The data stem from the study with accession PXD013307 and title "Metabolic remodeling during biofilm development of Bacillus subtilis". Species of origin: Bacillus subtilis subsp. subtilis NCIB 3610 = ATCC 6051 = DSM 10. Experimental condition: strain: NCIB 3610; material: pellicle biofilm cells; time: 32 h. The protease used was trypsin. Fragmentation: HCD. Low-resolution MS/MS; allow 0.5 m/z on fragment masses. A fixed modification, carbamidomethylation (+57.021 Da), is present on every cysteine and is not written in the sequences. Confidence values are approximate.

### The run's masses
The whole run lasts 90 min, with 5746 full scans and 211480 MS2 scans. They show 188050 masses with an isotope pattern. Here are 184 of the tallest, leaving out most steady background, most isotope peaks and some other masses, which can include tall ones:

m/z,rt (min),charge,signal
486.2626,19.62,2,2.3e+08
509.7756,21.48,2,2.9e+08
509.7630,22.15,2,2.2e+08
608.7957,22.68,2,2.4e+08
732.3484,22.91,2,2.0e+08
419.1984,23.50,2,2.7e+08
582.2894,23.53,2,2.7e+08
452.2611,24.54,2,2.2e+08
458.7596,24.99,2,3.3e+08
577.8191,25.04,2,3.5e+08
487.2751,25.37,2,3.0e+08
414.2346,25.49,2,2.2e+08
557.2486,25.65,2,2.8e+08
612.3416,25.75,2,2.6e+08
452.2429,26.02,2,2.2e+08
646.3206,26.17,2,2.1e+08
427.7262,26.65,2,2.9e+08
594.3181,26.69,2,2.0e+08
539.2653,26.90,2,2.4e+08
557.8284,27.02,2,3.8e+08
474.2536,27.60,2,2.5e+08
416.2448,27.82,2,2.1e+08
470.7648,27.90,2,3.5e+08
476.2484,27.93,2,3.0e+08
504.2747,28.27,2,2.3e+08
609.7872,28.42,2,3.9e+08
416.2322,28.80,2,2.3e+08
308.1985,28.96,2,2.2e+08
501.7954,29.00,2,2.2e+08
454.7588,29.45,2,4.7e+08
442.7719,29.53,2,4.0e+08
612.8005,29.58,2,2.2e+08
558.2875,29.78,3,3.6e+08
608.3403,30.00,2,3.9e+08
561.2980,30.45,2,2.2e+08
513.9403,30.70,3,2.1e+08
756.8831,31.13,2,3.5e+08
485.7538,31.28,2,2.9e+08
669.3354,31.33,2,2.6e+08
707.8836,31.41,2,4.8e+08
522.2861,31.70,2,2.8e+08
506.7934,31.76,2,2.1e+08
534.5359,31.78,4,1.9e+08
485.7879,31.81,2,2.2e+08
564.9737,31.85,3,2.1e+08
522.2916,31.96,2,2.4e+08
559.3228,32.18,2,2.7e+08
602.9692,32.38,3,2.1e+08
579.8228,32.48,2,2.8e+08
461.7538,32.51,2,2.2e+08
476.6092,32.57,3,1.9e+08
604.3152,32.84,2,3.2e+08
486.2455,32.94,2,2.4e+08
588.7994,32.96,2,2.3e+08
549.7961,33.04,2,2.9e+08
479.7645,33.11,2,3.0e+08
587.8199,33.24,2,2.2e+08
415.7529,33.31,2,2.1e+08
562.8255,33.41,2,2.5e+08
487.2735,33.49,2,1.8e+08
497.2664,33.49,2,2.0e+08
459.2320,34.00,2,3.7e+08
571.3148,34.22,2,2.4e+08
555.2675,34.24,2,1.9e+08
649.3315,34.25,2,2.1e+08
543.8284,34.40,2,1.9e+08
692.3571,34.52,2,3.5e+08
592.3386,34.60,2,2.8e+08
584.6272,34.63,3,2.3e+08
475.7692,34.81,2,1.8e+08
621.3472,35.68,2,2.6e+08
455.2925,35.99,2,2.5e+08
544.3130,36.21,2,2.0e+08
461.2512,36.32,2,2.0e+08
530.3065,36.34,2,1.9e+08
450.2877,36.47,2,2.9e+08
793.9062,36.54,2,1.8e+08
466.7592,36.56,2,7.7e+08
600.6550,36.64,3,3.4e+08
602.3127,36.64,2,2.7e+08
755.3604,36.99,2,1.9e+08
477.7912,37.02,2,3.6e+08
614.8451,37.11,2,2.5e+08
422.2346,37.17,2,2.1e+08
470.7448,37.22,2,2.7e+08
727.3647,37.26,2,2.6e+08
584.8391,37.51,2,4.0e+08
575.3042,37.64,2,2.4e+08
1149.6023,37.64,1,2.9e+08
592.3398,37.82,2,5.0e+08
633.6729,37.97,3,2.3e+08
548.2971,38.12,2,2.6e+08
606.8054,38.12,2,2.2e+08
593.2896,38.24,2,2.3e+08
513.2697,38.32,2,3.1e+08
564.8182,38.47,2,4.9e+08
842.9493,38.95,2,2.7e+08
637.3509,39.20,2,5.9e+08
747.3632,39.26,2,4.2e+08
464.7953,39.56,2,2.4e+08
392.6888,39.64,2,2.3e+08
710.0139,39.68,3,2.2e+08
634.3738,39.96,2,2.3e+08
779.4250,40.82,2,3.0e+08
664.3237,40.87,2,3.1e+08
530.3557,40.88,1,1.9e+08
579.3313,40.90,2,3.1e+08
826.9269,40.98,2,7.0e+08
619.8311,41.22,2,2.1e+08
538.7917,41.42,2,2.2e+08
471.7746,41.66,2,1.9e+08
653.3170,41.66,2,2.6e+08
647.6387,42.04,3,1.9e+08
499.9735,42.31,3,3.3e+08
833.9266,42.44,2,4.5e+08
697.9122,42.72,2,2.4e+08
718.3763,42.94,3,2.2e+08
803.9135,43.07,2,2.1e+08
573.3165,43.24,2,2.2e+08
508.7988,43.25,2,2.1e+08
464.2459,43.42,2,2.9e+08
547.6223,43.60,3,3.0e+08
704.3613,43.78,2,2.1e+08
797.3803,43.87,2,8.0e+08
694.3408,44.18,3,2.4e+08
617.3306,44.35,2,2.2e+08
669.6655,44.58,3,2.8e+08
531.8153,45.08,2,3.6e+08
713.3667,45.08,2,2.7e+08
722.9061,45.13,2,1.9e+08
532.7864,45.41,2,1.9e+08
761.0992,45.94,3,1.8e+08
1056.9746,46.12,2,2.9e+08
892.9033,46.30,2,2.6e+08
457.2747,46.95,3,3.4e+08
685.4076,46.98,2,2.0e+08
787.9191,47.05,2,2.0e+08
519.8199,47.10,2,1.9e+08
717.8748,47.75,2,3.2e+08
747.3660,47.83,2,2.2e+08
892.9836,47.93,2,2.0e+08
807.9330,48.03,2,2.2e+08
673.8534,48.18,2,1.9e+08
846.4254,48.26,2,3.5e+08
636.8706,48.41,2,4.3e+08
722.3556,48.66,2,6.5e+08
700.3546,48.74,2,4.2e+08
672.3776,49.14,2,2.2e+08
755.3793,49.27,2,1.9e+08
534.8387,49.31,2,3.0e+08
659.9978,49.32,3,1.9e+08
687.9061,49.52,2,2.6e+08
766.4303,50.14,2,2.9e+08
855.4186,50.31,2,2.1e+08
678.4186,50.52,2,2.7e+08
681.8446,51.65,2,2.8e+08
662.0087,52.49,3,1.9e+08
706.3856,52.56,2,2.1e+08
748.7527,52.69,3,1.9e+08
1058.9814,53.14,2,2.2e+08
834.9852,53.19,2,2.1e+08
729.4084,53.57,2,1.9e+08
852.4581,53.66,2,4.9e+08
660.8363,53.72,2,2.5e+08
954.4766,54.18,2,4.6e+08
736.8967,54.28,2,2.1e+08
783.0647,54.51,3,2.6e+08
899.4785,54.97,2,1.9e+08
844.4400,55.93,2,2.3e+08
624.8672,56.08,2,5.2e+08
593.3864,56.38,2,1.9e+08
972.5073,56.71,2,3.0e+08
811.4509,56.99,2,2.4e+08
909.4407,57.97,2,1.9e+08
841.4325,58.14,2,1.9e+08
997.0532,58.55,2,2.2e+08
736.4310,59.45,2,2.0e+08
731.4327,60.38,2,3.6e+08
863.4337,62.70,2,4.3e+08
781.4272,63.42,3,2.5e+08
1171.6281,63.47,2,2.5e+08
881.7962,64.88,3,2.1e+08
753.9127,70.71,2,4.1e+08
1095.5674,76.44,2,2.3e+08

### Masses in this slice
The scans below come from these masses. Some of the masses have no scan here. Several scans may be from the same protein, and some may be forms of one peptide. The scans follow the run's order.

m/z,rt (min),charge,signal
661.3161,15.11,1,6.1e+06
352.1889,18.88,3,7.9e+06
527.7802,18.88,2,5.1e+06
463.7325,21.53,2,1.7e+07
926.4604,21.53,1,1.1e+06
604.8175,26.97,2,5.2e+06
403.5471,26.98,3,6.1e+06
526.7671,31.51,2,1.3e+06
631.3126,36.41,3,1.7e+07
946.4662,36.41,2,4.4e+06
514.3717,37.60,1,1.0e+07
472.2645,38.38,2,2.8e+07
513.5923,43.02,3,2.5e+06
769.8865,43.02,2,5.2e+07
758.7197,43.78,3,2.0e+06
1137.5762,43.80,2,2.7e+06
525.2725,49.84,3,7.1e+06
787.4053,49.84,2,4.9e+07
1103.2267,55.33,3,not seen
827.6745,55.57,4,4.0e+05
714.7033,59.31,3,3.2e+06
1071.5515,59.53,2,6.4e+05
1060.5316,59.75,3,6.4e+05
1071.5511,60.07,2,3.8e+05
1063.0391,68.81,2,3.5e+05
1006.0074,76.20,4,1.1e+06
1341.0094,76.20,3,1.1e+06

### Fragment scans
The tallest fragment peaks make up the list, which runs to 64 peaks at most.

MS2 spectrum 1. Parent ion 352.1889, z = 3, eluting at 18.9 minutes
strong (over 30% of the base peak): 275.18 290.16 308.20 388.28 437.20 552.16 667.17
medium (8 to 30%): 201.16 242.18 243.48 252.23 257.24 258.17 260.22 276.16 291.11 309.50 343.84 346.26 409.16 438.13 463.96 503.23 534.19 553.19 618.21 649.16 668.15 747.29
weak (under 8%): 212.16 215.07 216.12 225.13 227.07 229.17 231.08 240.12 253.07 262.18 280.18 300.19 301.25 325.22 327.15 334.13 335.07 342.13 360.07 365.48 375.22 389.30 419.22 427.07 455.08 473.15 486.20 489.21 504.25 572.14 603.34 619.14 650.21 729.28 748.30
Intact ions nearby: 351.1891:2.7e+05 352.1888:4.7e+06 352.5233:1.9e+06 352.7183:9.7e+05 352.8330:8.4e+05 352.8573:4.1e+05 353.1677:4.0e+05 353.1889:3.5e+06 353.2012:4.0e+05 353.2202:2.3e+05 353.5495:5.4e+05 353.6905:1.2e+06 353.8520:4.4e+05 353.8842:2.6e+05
Assigned peaks:
y4++: 252.23
y2-NH3: 258.17
y2: 275.18
a3: 280.18
b3-H2O: 290.16
b3: 308.20
y5++: 309.50
b6++: 334.13
p-H2O+++: 346.26
y3: 388.28
y3 isotope: 389.30
b4: 437.20
b4 isotope: 438.13
y4: 503.23
y4 isotope: 504.25
b5-H2O: 534.19
b5: 552.16
b5 isotope: 553.19
y5: 618.21
y5 isotope: 619.14
b6-H2O: 649.16
b6-H2O isotope: 650.21
b6: 667.17
b6 isotope: 668.15
y6: 747.29
y6 isotope: 748.30
Shortlist:
  HGLEDDIKK, confident, 99%
From: Bifunctional homocysteine S-methyltransferase/5,10-methylenetetrahydrofolate reductase (yitJ, O06745)

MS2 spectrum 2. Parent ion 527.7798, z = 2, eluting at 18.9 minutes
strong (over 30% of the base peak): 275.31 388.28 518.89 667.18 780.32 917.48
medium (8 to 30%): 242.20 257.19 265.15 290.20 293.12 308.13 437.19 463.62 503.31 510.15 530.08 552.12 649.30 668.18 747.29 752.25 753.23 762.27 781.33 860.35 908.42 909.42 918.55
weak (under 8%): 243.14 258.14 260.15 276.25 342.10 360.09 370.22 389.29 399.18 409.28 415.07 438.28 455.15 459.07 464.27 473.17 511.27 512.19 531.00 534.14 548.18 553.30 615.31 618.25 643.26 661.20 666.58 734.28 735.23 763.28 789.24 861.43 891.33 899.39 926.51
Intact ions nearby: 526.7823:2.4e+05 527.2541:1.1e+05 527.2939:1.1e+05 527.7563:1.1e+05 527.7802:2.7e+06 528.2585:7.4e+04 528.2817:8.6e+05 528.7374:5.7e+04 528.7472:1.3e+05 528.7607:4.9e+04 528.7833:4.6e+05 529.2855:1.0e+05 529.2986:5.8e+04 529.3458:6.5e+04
The same neutral mass as scan 1, at another charge and at about the same time. Shared peaks include scan 1's b4, b5, b6, y2, y3, y4, y5 and y6.
Assigned peaks:
y2-H2O: 257.19
y2: 275.31
b3-H2O: 290.20
b3: 308.13
y3-H2O: 370.22
y3: 388.28
y3 isotope: 389.29
b4: 437.19
b4 isotope: 438.28
y4: 503.31
p-H2O++: 518.89
b5-H2O: 534.14
b5: 552.12
b5 isotope: 553.30
y5: 618.25
b6-H2O: 649.30
b6: 667.18
b6 isotope: 668.18
y6: 747.29
b7-H2O: 762.27
b7-H2O isotope: 763.28
b7: 780.32
b7 isotope: 781.33
y7: 860.35
y7 isotope: 861.43
b8-NH3: 891.33
y8-H2O: 899.39
b8: 908.42
b8 isotope: 909.42
y8: 917.48
y8 isotope: 918.55
Shortlist:
  HGLEDDIKK, confident, 99%
From: Bifunctional homocysteine S-methyltransferase/5,10-methylenetetrahydrofolate reductase (yitJ, O06745)

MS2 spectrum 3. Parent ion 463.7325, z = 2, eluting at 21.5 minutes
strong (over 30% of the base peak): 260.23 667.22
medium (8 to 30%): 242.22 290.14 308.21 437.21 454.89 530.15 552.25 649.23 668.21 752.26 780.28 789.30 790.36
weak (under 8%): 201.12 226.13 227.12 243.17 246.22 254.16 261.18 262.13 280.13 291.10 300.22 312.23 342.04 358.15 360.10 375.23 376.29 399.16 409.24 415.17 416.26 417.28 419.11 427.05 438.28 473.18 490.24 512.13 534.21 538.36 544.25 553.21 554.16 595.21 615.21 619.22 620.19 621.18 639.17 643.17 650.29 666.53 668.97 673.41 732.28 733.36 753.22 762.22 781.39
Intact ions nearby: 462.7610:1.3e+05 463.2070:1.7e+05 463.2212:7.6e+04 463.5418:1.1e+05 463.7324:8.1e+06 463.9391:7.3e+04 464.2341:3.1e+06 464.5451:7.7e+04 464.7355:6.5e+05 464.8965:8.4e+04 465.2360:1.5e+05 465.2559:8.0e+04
Against scan 1, this peptide measures about 128.09 Da lighter. The peaks in common include that scan's b3, b4, b5 and b6. Moved by the same mass: scan 1's y3 to 260.23 (y2 here), y4 to 375.23 (y3 here), y5 to 490.24 (y4 here), y6 to 619.22 (y5 here).
Assigned peaks:
y2-H2O: 242.22
y2: 260.23
b3-H2O: 290.14
b3: 308.21
y3: 375.23
y3 isotope: 376.29
a4: 409.24
b4: 437.21
b4 isotope: 438.28
p-H2O++: 454.89
y4-NH3: 473.18
y4: 490.24
b5-H2O: 534.21
b5: 552.25
b5 isotope: 553.21
y5: 619.22
y5 isotope: 620.19
b6-H2O: 649.23
b6-H2O isotope: 650.29
b6: 667.22
b6 isotope: 668.21
y6: 732.28
y6 isotope: 733.36
b7: 780.28
b7 isotope: 781.39
y7: 789.30
y7 isotope: 790.36
Shortlist:
  HGLEDDIK, confident, 99%
From: Bifunctional homocysteine S-methyltransferase/5,10-methylenetetrahydrofolate reductase (yitJ, O06745)

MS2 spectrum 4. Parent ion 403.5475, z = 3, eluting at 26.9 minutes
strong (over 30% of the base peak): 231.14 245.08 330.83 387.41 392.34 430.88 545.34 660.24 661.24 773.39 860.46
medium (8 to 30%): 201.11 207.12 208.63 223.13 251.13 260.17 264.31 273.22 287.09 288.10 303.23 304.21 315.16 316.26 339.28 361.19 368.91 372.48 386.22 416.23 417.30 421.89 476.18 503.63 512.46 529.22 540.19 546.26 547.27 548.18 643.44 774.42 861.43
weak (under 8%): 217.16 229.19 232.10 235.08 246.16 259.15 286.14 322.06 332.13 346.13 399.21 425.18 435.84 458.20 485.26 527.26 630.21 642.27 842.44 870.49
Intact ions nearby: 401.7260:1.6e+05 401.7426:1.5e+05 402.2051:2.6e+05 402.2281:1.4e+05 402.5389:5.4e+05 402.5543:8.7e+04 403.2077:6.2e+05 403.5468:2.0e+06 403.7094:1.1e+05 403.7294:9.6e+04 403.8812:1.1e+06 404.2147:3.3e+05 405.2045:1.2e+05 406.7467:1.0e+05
Assigned peaks:
y3++: 208.63
y4++: 273.22
y2-NH3: 286.14
y2: 303.23
y5++: 330.83
b3-NH3: 332.13
y6++: 387.41
y3-NH3: 399.21
y3: 416.23
y3 isotope: 417.30
y7-H2O++: 421.89
y7++: 430.88
y8++: 512.46
y4-H2O: 527.26
y4: 545.34
y4 isotope: 546.26
y5: 660.24
y5 isotope: 661.24
y6: 773.39
y6 isotope: 774.42
y7-H2O: 842.44
y7: 860.46
y7 isotope: 861.43
Shortlist:
  NAYSLDEIKR, confident, 99%
From: Bifunctional homocysteine S-methyltransferase/5,10-methylenetetrahydrofolate reductase (yitJ, O06745)

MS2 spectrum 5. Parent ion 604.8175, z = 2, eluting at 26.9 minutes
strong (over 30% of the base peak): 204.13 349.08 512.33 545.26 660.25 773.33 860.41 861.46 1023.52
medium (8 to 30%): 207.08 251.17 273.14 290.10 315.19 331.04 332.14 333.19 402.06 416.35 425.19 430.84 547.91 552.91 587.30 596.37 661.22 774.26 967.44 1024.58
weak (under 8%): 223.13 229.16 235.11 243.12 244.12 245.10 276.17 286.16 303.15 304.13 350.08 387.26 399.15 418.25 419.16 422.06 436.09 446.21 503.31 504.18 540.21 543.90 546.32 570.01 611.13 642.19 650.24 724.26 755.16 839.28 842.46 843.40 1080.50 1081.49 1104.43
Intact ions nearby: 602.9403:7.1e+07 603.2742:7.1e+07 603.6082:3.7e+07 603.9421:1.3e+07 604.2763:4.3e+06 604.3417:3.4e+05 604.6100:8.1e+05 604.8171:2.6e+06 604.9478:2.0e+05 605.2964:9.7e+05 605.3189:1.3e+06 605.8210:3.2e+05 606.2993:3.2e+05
The same neutral mass as scan 4, at another charge and at about the same time. Recurring here: scan 4's y3, y4, y5, y6, y6++, y7, y7++ and y8++.
Assigned peaks:
y2-NH3: 286.16
y2: 303.15
b3-H2O: 331.04
b3-NH3: 332.14
b3: 349.08
b3 isotope: 350.08
y6++: 387.26
y3-NH3: 399.15
y3: 416.35
b4-H2O: 418.25
y7++: 430.84
b4: 436.09
y8++: 512.33
y4: 545.26
y4 isotope: 546.32
y9++: 547.91
y5-H2O: 642.19
y5: 660.25
y5 isotope: 661.22
y6: 773.33
y6 isotope: 774.26
y7-H2O: 842.46
y7-NH3: 843.40
y7: 860.41
y7 isotope: 861.46
y8: 1023.52
y8 isotope: 1024.58
Shortlist:
  NAYSLDEIKR, confident, 99%
From: Bifunctional homocysteine S-methyltransferase/5,10-methylenetetrahydrofolate reductase (yitJ, O06745)

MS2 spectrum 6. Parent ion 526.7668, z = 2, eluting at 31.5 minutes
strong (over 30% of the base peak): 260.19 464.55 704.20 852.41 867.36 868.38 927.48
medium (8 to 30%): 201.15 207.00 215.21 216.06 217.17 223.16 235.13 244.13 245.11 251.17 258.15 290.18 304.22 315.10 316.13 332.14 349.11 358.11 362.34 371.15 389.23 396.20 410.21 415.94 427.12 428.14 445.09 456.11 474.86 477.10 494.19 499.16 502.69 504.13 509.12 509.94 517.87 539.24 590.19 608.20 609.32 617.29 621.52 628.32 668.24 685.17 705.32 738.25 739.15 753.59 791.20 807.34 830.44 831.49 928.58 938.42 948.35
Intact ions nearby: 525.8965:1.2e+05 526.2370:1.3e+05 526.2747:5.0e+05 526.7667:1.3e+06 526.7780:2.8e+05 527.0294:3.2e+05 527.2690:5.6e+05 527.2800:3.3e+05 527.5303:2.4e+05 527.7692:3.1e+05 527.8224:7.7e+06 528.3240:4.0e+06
Relative to scan 5, this peptide measures about 156.10 Da lighter. Recurring here: scan 5's b3. Moved by the same mass: that scan's y3 to 260.19 (y2 here), y4 to 389.23 (y3 here), y5 to 504.13 (y4 here), y6 to 617.29 (y5 here), y7 to 704.20 (y6 here).
Assigned peaks:
y2: 260.19
b3-NH3: 332.14
b3: 349.11
y3-H2O: 371.15
y3: 389.23
y4: 504.13
p-H2O++: 517.87
y5: 617.29
y6: 704.20
y6 isotope: 705.32
y7: 867.36
y7 isotope: 868.38
y8: 938.42
Shortlist:
  NAYSLDEIK, confident, 99%
From: Bifunctional homocysteine S-methyltransferase/5,10-methylenetetrahydrofolate reductase (yitJ, O06745)

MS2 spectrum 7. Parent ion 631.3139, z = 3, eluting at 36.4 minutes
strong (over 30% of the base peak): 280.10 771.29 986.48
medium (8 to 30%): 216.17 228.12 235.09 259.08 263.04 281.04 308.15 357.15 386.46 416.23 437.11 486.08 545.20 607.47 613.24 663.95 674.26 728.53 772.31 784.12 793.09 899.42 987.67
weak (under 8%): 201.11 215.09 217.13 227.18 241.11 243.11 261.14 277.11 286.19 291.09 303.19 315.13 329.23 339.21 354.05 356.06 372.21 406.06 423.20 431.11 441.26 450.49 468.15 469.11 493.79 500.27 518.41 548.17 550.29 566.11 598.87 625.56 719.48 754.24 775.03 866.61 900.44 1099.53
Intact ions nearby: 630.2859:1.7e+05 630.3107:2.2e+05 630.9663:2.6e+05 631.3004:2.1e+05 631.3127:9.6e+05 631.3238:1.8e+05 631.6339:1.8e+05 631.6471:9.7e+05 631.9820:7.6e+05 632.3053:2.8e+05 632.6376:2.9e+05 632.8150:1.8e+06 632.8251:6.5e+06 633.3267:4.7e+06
Assigned peaks:
a2: 280.10
y2: 303.19
b2: 308.15
y3: 416.23
b3: 437.11
y12+++: 486.08
y8++: 493.79
y4: 545.20
b4-H2O: 548.17
y9++: 550.29
b4: 566.11
y10++: 607.47
y11++: 663.95
y5: 674.26
y12++: 728.53
y6: 771.29
y6 isotope: 772.31
y13++: 793.09
y14++: 866.61
y7: 899.42
y7 isotope: 900.44
y8: 986.48
y8 isotope: 987.67
y9: 1099.53
Shortlist:
  CFEELNISKPEEIQR, confident, 99%
From: Bifunctional homocysteine S-methyltransferase/5,10-methylenetetrahydrofolate reductase (yitJ, O06745)

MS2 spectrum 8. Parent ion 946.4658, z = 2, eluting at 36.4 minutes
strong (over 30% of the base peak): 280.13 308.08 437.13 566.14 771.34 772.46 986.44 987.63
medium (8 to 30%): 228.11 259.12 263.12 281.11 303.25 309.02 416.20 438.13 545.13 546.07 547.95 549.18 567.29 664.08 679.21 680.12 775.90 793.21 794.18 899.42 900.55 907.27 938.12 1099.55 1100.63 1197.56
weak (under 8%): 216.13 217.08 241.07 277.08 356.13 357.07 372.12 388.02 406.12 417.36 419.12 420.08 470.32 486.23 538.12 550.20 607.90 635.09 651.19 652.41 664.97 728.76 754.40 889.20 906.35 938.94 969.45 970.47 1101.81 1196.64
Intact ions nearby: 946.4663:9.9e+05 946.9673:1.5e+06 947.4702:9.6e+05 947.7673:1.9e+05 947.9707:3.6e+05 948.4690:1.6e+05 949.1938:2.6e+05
Same neutral mass as scan 7, in a different charge state and at about the same time. Shared peaks include that scan's y2, y3, y4, y6, y7, y8, y9 and y11++.
Assigned peaks:
a2: 280.13
y2: 303.25
b2: 308.08
y3: 416.20
b3-H2O: 419.12
b3-NH3: 420.08
b3: 437.13
a4: 538.12
y4: 545.13
b4: 566.14
a5: 651.19
y11++: 664.08
b5: 679.21
y6-NH3: 754.40
y6: 771.34
b6: 793.21
b6 isotope: 794.18
y7: 899.42
b7: 906.35
y8-NH3: 969.45
y8: 986.44
y9: 1099.55
y10-NH3: 1196.64
Shortlist:
  CFEELNISKPEEIQR, confident, 99%
From: Bifunctional homocysteine S-methyltransferase/5,10-methylenetetrahydrofolate reductase (yitJ, O06745)

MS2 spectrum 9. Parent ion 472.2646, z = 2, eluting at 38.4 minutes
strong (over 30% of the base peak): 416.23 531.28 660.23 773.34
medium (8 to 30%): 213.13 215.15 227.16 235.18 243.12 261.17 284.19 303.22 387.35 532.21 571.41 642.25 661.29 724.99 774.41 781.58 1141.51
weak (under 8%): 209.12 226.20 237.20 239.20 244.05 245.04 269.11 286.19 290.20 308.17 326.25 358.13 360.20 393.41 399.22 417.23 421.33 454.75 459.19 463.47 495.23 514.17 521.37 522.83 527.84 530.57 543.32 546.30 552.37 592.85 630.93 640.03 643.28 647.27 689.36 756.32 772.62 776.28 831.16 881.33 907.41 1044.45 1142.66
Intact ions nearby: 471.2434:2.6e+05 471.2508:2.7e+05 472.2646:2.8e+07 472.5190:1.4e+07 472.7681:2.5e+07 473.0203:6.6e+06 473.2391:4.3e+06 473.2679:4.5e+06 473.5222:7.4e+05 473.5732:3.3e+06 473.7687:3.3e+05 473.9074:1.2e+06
Assigned peaks:
b3: 284.19
y2-NH3: 286.19
y2: 303.22
y6++: 387.35
y3-NH3: 399.22
y3: 416.23
y3 isotope: 417.23
y4-NH3: 514.17
y4: 531.28
y4 isotope: 532.21
y5-H2O: 642.25
y5: 660.23
y5 isotope: 661.29
y6-NH3: 756.32
y6: 773.34
y6 isotope: 774.41
Shortlist:
  GLLEDLQR, confident, 99%
From: Bifunctional homocysteine S-methyltransferase/5,10-methylenetetrahydrofolate reductase (yitJ, O06745)

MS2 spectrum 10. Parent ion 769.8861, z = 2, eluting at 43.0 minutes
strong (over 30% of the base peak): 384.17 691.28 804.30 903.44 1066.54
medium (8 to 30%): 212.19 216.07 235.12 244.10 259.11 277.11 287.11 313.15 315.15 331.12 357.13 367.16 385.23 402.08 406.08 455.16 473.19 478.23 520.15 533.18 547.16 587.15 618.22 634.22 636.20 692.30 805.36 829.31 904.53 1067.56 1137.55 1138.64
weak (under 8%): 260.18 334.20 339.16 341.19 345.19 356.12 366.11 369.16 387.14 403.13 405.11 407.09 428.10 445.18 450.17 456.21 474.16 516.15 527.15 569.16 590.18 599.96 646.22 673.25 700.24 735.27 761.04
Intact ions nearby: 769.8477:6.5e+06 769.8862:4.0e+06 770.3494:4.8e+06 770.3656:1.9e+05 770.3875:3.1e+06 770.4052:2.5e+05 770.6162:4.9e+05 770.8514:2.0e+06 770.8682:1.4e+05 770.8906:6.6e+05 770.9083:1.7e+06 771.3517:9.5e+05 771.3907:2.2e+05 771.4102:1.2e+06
Assigned peaks:
a4: 259.11
b4: 287.11
y3: 345.19
y4-H2O or b5-H2O: 384.17
b5: 402.08
b5 isotope: 403.13
a6: 445.18
b6-H2O: 455.16
b6: 473.19
y5-NH3: 516.15
y5: 533.18
b7-H2O: 618.22
y6: 634.22
b7: 636.20
y13-H2O++: 646.22
y7-H2O: 673.25
y7: 691.28
y7 isotope: 692.30
b8: 735.27
p-H2O++: 761.04
y8: 804.30
y8 isotope: 805.36
y9: 903.44
y9 isotope: 904.53
y10: 1066.54
y10 isotope: 1067.56
y11: 1137.55
y11 isotope: 1138.64
Shortlist:
  ASAGDAYVLGTMGGIR, confident, 99%
From: Bifunctional homocysteine S-methyltransferase/5,10-methylenetetrahydrofolate reductase (yitJ, O06745)

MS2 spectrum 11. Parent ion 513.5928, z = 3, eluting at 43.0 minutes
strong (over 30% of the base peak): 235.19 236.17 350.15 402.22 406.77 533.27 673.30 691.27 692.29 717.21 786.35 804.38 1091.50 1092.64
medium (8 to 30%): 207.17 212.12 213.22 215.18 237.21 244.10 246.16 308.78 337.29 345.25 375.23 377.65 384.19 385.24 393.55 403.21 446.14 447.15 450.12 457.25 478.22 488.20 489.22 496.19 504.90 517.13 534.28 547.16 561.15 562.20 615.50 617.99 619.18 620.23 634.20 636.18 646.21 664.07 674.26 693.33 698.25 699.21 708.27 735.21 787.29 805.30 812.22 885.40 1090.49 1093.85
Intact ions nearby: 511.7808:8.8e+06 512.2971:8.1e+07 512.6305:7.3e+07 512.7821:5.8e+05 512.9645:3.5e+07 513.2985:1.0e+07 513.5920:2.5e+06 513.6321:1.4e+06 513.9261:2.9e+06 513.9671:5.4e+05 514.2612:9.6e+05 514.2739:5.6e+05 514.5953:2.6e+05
The same neutral mass as scan 10, in a different charge state and at about the same time. The peaks in common include that scan's b7, b8, y3, y5, y6, y7 and y8.
Assigned peaks:
y3: 345.25
y4-H2O or b5-H2O: 384.19
y4: 402.22
y4 isotope: 403.21
y5: 533.27
y5 isotope: 534.28
y6: 634.20
b7: 636.18
y7: 691.27
y7 isotope: 692.29
b8: 735.21
y8: 804.38
y8 isotope: 805.30
Shortlist:
  ASAGDAYVLGTMGGIR, confident, 99%
From: Bifunctional homocysteine S-methyltransferase/5,10-methylenetetrahydrofolate reductase (yitJ, O06745)

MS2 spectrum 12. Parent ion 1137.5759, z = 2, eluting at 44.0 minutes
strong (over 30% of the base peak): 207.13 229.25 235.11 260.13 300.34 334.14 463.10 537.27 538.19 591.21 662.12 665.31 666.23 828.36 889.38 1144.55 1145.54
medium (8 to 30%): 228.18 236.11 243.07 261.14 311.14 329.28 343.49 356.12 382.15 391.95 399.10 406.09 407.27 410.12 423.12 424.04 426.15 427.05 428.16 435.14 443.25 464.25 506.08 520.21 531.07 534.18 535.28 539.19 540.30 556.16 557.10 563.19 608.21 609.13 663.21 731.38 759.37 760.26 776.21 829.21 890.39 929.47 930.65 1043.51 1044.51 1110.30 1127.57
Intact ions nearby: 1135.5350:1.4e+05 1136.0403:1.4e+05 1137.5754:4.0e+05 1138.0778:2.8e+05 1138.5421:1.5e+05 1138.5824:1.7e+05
Assigned peaks:
a2: 207.13
b2: 235.11
y2-NH3: 243.07
y2: 260.13
b3: 334.14
y3: 423.12
a4: 435.14
b4: 463.10
y4-NH3: 520.21
b5: 534.18
y4: 537.27
a6: 563.19
b6: 591.21
y5: 608.21
b7: 662.12
b7 isotope: 663.21
y6: 665.31
b8-NH3: 759.37
b8: 776.21
y7: 828.36
b9: 889.38
b9 isotope: 890.39
y8: 929.47
y8 isotope: 930.65
y9: 1043.51
y10: 1144.55
Shortlist:
  AYVEAGANIIQTNTYGANYIK, confident, 99%
From: Bifunctional homocysteine S-methyltransferase/5,10-methylenetetrahydrofolate reductase (yitJ, O06745)

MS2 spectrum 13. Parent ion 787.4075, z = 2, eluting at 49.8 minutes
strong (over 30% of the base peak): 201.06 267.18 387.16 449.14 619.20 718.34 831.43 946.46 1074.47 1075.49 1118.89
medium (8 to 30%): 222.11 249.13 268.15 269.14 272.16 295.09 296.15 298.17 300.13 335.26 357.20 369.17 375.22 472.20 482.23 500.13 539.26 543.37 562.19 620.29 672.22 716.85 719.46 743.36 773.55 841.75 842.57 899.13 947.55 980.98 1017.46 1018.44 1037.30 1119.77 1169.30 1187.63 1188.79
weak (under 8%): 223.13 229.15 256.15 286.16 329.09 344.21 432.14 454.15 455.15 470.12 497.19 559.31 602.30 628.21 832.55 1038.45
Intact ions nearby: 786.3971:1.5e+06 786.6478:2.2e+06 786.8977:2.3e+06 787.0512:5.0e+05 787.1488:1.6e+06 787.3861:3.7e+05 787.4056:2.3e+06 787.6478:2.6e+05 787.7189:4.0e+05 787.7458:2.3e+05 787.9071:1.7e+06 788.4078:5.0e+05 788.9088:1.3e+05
Assigned peaks:
b2: 201.06
b3: 272.16
y2: 335.26
b4-H2O: 369.17
b4: 387.16
y3-NH3: 432.14
y3: 449.14
a5: 472.20
b5-H2O: 482.23
b5 or y9-H2O++: 500.13
b6-H2O: 539.26
y4: 562.19
y5-NH3: 602.30
y5: 619.20
y5 isotope: 620.29
b7: 628.21
y6: 718.34
y6 isotope: 719.46
b8: 743.36
y7: 831.43
y7 isotope: 832.55
y8: 946.46
y8 isotope: 947.55
y9: 1017.46
y9 isotope: 1018.44
y10: 1074.47
y10 isotope: 1075.49
y11: 1187.63
y11 isotope: 1188.79
Shortlist:
  SIADLGADIVGINCR, confident, 99%
From: Bifunctional homocysteine S-methyltransferase/5,10-methylenetetrahydrofolate reductase (yitJ, O06745)

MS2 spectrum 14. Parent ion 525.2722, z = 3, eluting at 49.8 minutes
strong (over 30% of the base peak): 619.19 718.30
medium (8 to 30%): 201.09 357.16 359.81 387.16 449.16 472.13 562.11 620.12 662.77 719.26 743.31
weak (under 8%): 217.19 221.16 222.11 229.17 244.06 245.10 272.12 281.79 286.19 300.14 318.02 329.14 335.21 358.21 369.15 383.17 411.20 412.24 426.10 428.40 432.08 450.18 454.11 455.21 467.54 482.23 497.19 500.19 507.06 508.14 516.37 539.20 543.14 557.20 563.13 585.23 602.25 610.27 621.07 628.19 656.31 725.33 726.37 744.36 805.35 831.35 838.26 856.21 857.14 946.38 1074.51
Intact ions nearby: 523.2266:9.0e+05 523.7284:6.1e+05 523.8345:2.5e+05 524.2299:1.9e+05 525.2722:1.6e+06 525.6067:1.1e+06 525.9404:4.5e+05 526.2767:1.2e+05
Same neutral mass as scan 13, in a different charge state and at about the same time. Recurring here: scan 13's y2, y3, y4, y5, y6, y7, y8 and y10.
Assigned peaks:
b2: 201.09
a3: 244.06
b3: 272.12
y2-NH3: 318.02
y2: 335.21
y6++: 359.81
b4-H2O: 369.15
b4: 387.16
y3-NH3: 432.08
y3: 449.16
y3 isotope: 450.18
a5: 472.13
b5-H2O: 482.23
b5: 500.19
b6-H2O: 539.20
b6: 557.20
y4: 562.11
y4 isotope: 563.13
y5-NH3: 602.25
b7-H2O: 610.27
y5: 619.19
y5 isotope: 620.12
b7: 628.19
y6: 718.30
y6 isotope: 719.26
b8: 743.31
b8 isotope: 744.36
y7: 831.35
y8: 946.38
y10: 1074.51
Shortlist:
  SIADLGADIVGINCR, confident, 99%
From: Bifunctional homocysteine S-methyltransferase/5,10-methylenetetrahydrofolate reductase (yitJ, O06745)

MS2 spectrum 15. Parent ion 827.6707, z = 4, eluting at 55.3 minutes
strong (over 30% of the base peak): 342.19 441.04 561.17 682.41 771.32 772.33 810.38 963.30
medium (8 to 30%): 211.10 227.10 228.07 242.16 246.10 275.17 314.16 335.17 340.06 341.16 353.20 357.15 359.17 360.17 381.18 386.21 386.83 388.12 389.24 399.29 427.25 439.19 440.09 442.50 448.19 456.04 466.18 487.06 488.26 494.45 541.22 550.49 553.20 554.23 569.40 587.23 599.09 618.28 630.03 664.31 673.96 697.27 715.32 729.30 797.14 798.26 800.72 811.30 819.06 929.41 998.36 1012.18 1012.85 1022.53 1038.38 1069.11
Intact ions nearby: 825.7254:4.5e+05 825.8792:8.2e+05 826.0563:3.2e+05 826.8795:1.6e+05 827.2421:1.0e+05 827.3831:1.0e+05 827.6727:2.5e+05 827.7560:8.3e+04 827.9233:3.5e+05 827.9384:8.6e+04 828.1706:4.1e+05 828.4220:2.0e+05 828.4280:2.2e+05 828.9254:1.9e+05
Assigned peaks:
y3: 359.17
b7++: 399.29
y5: 561.17
b5: 587.23
y7: 771.32
y7 isotope: 772.33
y9: 929.41
b18++: 1012.18
Shortlist:
  KETDLPIMLNVSMHEQGVLQDGTPLSDALR, fairly confident, 90%
From: Bifunctional homocysteine S-methyltransferase/5,10-methylenetetrahydrofolate reductase (yitJ, O06745)

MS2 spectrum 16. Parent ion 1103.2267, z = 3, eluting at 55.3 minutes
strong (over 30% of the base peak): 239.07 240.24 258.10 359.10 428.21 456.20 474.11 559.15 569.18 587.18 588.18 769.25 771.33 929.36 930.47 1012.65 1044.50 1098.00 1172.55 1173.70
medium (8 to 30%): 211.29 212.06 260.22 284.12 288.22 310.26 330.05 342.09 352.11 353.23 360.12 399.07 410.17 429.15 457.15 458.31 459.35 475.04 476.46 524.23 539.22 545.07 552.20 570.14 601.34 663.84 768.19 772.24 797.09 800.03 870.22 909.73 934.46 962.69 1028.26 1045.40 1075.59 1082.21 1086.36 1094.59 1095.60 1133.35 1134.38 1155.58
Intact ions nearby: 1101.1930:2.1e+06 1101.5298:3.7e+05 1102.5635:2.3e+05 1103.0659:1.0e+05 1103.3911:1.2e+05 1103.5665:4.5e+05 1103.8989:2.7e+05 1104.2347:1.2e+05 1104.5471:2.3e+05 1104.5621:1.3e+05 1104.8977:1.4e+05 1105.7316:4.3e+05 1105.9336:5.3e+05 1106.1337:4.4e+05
Same neutral mass as scan 15, in a different charge state and at about the same time. Shared peaks include that scan's b5, b7++, y7 and y9.
Assigned peaks:
b2: 258.10
y2: 288.22
b3-NH3 or y3-NH3: 342.09
y3 or b3: 359.10
b7++: 399.07
b4 or y4: 474.11
b5-H2O: 569.18
b5: 587.18
y7: 771.33
y7 isotope: 772.24
y9: 929.36
b17++: 962.69
y10: 1044.50
y10 isotope: 1045.40
b10: 1155.58
y11: 1172.55
Shortlist:
  KETDLPIMLNVSMHEQGVLQDGTPLSDALR, fairly confident, 90%
From: Bifunctional homocysteine S-methyltransferase/5,10-methylenetetrahydrofolate reductase (yitJ, O06745)

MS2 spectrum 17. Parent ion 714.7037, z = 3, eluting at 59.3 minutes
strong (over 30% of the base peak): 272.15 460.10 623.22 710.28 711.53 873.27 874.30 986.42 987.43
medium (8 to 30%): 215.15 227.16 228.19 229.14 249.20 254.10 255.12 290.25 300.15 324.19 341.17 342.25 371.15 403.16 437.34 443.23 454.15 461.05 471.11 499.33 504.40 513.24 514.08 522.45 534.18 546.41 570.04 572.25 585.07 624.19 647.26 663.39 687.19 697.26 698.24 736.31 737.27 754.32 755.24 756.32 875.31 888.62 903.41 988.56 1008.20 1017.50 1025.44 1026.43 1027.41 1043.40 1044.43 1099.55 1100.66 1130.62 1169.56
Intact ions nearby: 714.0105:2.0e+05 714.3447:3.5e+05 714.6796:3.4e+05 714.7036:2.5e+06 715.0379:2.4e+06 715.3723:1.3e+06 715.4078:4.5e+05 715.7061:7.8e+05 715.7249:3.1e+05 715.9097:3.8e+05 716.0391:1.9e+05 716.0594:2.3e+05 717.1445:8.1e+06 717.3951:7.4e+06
Assigned peaks:
b3: 341.17
y3: 403.16
b4: 454.15
y4: 460.10
y4 isotope: 461.05
b11-H2O++: 513.24
b11++: 522.45
y5: 623.22
y5 isotope: 624.19
y6: 710.28
b8-H2O: 736.31
b8-NH3: 737.27
b8: 754.32
y7: 873.27
y7 isotope: 874.30
y8: 986.42
b11-H2O: 1025.44
b11: 1043.40
y9: 1099.55
Shortlist:
  QVLIGDGAMGTLLYSYGIDR, confident, 99%
From: Bifunctional homocysteine S-methyltransferase/5,10-methylenetetrahydrofolate reductase (yitJ, O06745)

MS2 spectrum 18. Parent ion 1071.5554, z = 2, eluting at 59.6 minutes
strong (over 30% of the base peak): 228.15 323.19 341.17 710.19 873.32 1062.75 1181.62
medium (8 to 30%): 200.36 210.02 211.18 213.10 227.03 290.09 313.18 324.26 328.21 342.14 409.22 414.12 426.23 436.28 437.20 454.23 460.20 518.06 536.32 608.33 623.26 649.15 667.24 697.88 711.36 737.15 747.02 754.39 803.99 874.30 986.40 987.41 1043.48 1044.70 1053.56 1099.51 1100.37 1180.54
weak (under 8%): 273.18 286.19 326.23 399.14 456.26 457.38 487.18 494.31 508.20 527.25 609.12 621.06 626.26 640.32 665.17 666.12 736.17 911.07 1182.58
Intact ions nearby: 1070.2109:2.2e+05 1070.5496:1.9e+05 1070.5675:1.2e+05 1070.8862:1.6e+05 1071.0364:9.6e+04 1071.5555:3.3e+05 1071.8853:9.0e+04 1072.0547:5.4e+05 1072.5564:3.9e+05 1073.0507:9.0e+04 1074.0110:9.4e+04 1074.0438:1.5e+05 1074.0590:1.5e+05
The same neutral mass as scan 17, in a different charge state and at about the same time. Recurring here: that scan's b8, b11, y4, y5, y6, y7, y8 and y9.
Assigned peaks:
b2-H2O: 210.02
b2: 228.15
y2-NH3: 273.18
y2: 290.09
a3: 313.18
b3-H2O: 323.19
b3: 341.17
a4: 426.23
b4-H2O: 436.28
b4-NH3: 437.20
b4: 454.23
y4: 460.20
b5-NH3: 494.31
b6-H2O: 608.33
y5: 623.26
b6: 626.26
b7-H2O: 665.17
y6: 710.19
y6 isotope: 711.36
b8: 754.39
y7: 873.32
y7 isotope: 874.30
y8: 986.40
y8 isotope: 987.41
b11: 1043.48
p-H2O++: 1062.75
y9: 1099.51
y9 isotope: 1100.37
Shortlist:
  QVLIGDGAMGTLLYSYGIDR, confident, 99%
From: Bifunctional homocysteine S-methyltransferase/5,10-methylenetetrahydrofolate reductase (yitJ, O06745)

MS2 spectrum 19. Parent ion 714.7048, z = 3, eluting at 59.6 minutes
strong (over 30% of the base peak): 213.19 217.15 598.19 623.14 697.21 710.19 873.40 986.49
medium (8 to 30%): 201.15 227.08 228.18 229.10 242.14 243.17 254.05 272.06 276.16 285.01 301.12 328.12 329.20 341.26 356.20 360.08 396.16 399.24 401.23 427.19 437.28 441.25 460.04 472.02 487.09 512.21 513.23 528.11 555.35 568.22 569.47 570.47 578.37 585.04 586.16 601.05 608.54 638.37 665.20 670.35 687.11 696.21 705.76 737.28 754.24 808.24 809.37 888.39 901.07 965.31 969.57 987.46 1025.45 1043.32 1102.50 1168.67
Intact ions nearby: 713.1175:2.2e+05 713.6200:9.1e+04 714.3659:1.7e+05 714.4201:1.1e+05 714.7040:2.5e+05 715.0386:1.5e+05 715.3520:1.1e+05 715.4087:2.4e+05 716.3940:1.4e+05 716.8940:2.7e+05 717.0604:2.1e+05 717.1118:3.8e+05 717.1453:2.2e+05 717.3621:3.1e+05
The same precursor as scan 17 and at about the same time. Shared peaks include scan 17's b3, b8, b11, y4, y5, y6, y7 and y8.
Assigned peaks:
b2: 228.18
y2-H2O: 272.06
b3: 341.26
y7++ or b4-NH3: 437.28
y4: 460.04
b10++: 472.02
y10++: 601.05
y5: 623.14
b7-H2O: 665.20
y6: 710.19
b8-NH3: 737.28
b8: 754.24
y7: 873.40
y8: 986.49
y8 isotope: 987.46
b11: 1043.32
Shortlist:
  QVLIGDGAMGTLLYSYGIDR, confident, 99%
From: Bifunctional homocysteine S-methyltransferase/5,10-methylenetetrahydrofolate reductase (yitJ, O06745)

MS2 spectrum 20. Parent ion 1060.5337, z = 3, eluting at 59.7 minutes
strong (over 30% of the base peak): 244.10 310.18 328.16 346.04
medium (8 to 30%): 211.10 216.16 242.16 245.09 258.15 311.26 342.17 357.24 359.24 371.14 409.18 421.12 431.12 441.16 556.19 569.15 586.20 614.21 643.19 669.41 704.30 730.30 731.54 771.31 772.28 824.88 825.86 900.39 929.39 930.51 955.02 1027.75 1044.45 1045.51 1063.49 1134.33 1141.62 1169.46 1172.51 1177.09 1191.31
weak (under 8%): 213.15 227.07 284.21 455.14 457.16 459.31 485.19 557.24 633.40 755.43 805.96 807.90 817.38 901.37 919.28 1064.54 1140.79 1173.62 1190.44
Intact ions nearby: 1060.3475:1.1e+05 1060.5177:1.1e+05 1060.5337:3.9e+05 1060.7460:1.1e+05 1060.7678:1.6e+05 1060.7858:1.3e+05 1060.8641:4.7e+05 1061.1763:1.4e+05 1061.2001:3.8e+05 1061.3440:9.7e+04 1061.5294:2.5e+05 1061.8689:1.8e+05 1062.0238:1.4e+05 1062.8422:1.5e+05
Against scan 15, this peptide measures about 128.07 Da lighter. Recurring here: scan 15's y3, y7 and y9. Moved by the same mass: that scan's b5 to 459.31 (b4 here).
Assigned peaks:
b2-H2O: 213.15
b3-H2O: 328.16
y3-NH3: 342.17
b3: 346.04
y3: 359.24
a4: 431.12
b4-H2O: 441.16
b4: 459.31
b5: 556.19
b6: 669.41
y7: 771.31
y7 isotope: 772.28
b14++: 805.96
y9: 929.39
y9 isotope: 930.51
y19++: 1027.75
y10: 1044.45
y10 isotope: 1045.51
y21++: 1134.33
y11: 1172.51
y11 isotope: 1173.62
y22++: 1190.44
Shortlist:
  ETDLPIMLNVSMHEQGVLQDGTPLSDALR, confident, 99%
From: Bifunctional homocysteine S-methyltransferase/5,10-methylenetetrahydrofolate reductase (yitJ, O06745)

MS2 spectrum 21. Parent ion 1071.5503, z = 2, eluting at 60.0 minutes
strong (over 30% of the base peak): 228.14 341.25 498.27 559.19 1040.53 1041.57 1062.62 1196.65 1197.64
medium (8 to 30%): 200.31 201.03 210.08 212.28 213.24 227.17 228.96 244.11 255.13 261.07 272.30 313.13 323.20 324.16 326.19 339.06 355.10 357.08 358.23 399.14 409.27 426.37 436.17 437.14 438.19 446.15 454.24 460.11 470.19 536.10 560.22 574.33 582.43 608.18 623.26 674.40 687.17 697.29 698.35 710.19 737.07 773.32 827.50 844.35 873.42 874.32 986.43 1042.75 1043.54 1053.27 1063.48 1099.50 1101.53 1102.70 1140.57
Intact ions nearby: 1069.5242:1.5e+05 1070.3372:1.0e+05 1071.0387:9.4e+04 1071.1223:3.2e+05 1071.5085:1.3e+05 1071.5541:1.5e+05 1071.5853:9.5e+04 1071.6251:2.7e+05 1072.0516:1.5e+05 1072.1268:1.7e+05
The same neutral mass as scan 17, in a different charge state. Recurring here: that scan's b3, b4, y4, y5, y6, y7, y8 and y9.
Assigned peaks:
b2-H2O: 210.08
b2: 228.14
a3: 313.13
b3-H2O: 323.20
b3: 341.25
a4: 426.37
b4-H2O: 436.17
b4: 454.24
y4: 460.11
y5: 623.26
y6: 710.19
y7: 873.42
y7 isotope: 874.32
y8: 986.43
p-H2O++: 1062.62
y9: 1099.50
Shortlist:
  QVLIGDGAMGTLLYSYGIDR, fairly confident, 90%
From: Bifunctional homocysteine S-methyltransferase/5,10-methylenetetrahydrofolate reductase (yitJ, O06745)

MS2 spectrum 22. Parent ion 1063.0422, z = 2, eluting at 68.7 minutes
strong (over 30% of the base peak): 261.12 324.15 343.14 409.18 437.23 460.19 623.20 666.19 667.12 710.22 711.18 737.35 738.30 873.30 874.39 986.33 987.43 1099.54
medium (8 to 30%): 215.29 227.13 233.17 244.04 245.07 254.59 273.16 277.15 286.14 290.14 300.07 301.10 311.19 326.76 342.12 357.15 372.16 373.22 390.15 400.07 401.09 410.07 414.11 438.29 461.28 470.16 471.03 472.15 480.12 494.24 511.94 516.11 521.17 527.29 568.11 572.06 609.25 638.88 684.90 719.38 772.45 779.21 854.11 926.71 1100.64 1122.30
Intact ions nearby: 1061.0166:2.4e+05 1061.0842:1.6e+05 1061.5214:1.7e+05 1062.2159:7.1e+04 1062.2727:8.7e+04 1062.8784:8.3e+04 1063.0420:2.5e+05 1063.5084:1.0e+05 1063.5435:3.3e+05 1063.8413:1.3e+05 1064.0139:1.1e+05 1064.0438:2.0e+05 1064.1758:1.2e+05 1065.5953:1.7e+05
Against scan 21, the neutral mass is about 17.02 Da lighter. The peaks in common include scan 21's y4, y5, y6, y7, y8 and y9. Moved by the same mass: that scan's b3 to 324.15, b4 to 437.23.
Assigned peaks:
y2: 290.14
b3: 324.15
a4: 409.18
b4: 437.23
b4 isotope: 438.29
y4: 460.19
y4 isotope: 461.28
b5: 494.24
b6: 609.25
y5: 623.20
b7: 666.19
y6: 710.22
y6 isotope: 711.18
b8-H2O: 719.38
b8: 737.35
b8 isotope: 738.30
y7: 873.30
y7 isotope: 874.39
y8: 986.33
y9: 1099.54
y9 isotope: 1100.64
Shortlist:
  (pyro)-QVLIGDGAMGTLLYSYGIDR, confident, 99%
From: Bifunctional homocysteine S-methyltransferase/5,10-methylenetetrahydrofolate reductase (yitJ, O06745)

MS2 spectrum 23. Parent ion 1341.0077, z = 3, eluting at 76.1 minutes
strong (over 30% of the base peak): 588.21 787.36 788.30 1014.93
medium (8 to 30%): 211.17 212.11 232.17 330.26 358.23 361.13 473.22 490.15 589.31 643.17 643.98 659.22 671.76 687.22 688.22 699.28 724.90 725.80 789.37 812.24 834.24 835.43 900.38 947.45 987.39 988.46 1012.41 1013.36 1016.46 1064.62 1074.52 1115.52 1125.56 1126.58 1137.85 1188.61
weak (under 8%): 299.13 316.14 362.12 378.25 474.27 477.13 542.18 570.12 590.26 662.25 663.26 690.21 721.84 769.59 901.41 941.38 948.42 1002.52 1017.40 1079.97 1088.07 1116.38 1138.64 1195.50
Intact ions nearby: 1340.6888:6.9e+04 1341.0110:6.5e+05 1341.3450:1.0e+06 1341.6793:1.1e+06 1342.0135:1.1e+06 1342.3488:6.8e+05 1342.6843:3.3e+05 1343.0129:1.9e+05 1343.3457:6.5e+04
Assigned peaks:
y2: 232.17
y3: 361.13
y4-NH3: 473.22
y4-NH3 isotope: 474.27
y4: 490.15
b12++: 671.76
y6: 690.21
b6: 699.28
y13++: 724.90
y7: 787.36
y7 isotope: 788.30
b7: 812.24
y8: 900.38
y8 isotope: 901.41
b8: 941.38
y9: 987.39
b9: 1012.41
b9 isotope: 1013.36
b18++: 1014.93
y10: 1074.52
b10: 1125.56
b10 isotope: 1126.58
b20++: 1137.85
y11: 1188.61
Shortlist:
  LGPYHMIEALSEVPIFDDVFLSVYPNSSLPSLEEGR, confident, 98%
From: Bifunctional homocysteine S-methyltransferase/5,10-methylenetetrahydrofolate reductase (yitJ, O06745)

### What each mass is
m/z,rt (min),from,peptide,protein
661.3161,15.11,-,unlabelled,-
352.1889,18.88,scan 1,HGLEDDIKK,yitJ
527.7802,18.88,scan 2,HGLEDDIKK,yitJ
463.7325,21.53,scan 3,HGLEDDIK,yitJ
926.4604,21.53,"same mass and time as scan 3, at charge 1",HGLEDDIK,yitJ
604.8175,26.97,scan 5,NAYSLDEIKR,yitJ
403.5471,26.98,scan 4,NAYSLDEIKR,yitJ
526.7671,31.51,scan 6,NAYSLDEIK,yitJ
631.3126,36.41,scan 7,CFEELNISKPEEIQR,yitJ
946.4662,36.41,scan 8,CFEELNISKPEEIQR,yitJ
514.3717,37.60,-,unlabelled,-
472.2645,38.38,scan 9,GLLEDLQR,yitJ
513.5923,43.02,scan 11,ASAGDAYVLGTMGGIR,yitJ
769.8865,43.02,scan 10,ASAGDAYVLGTMGGIR,yitJ
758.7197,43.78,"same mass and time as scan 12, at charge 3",AYVEAGANIIQTNTYGANYIK,yitJ
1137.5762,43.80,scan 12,AYVEAGANIIQTNTYGANYIK,yitJ
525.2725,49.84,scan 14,SIADLGADIVGINCR,yitJ
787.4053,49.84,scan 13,SIADLGADIVGINCR,yitJ
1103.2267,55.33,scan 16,KETDLPIMLNVSMHEQGVLQDGTPLSDALR,yitJ
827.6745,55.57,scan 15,KETDLPIMLNVSMHEQGVLQDGTPLSDALR,yitJ
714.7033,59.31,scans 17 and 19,QVLIGDGAMGTLLYSYGIDR,yitJ
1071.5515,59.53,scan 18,QVLIGDGAMGTLLYSYGIDR,yitJ
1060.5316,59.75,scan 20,ETDLPIMLNVSMHEQGVLQDGTPLSDALR,yitJ
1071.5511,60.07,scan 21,QVLIGDGAMGTLLYSYGIDR,yitJ
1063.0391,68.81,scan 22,(pyro)-QVLIGDGAMGTLLYSYGIDR,yitJ
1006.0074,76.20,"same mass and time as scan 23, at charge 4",LGPYHMIEALSEVPIFDDVFLSVYPNSSLPSLEEGR,yitJ
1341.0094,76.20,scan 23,LGPYHMIEALSEVPIFDDVFLSVYPNSSLPSLEEGR,yitJ

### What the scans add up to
- Scans 1, 2, 3, 4, 5, 6, 7, 8, 9, 10, 11, 12, 13, 14, 15, 16, 17, 18, 19, 20, 21, 22 and 23: 13 peptides of Bifunctional homocysteine S-methyltransferase/5,10-methylenetetrahydrofolate reductase (yitJ, O06745). These scans cover residues 2-44, 48-68, 72-80, 91-106, 111-120 and 157-237 of its 612 residues.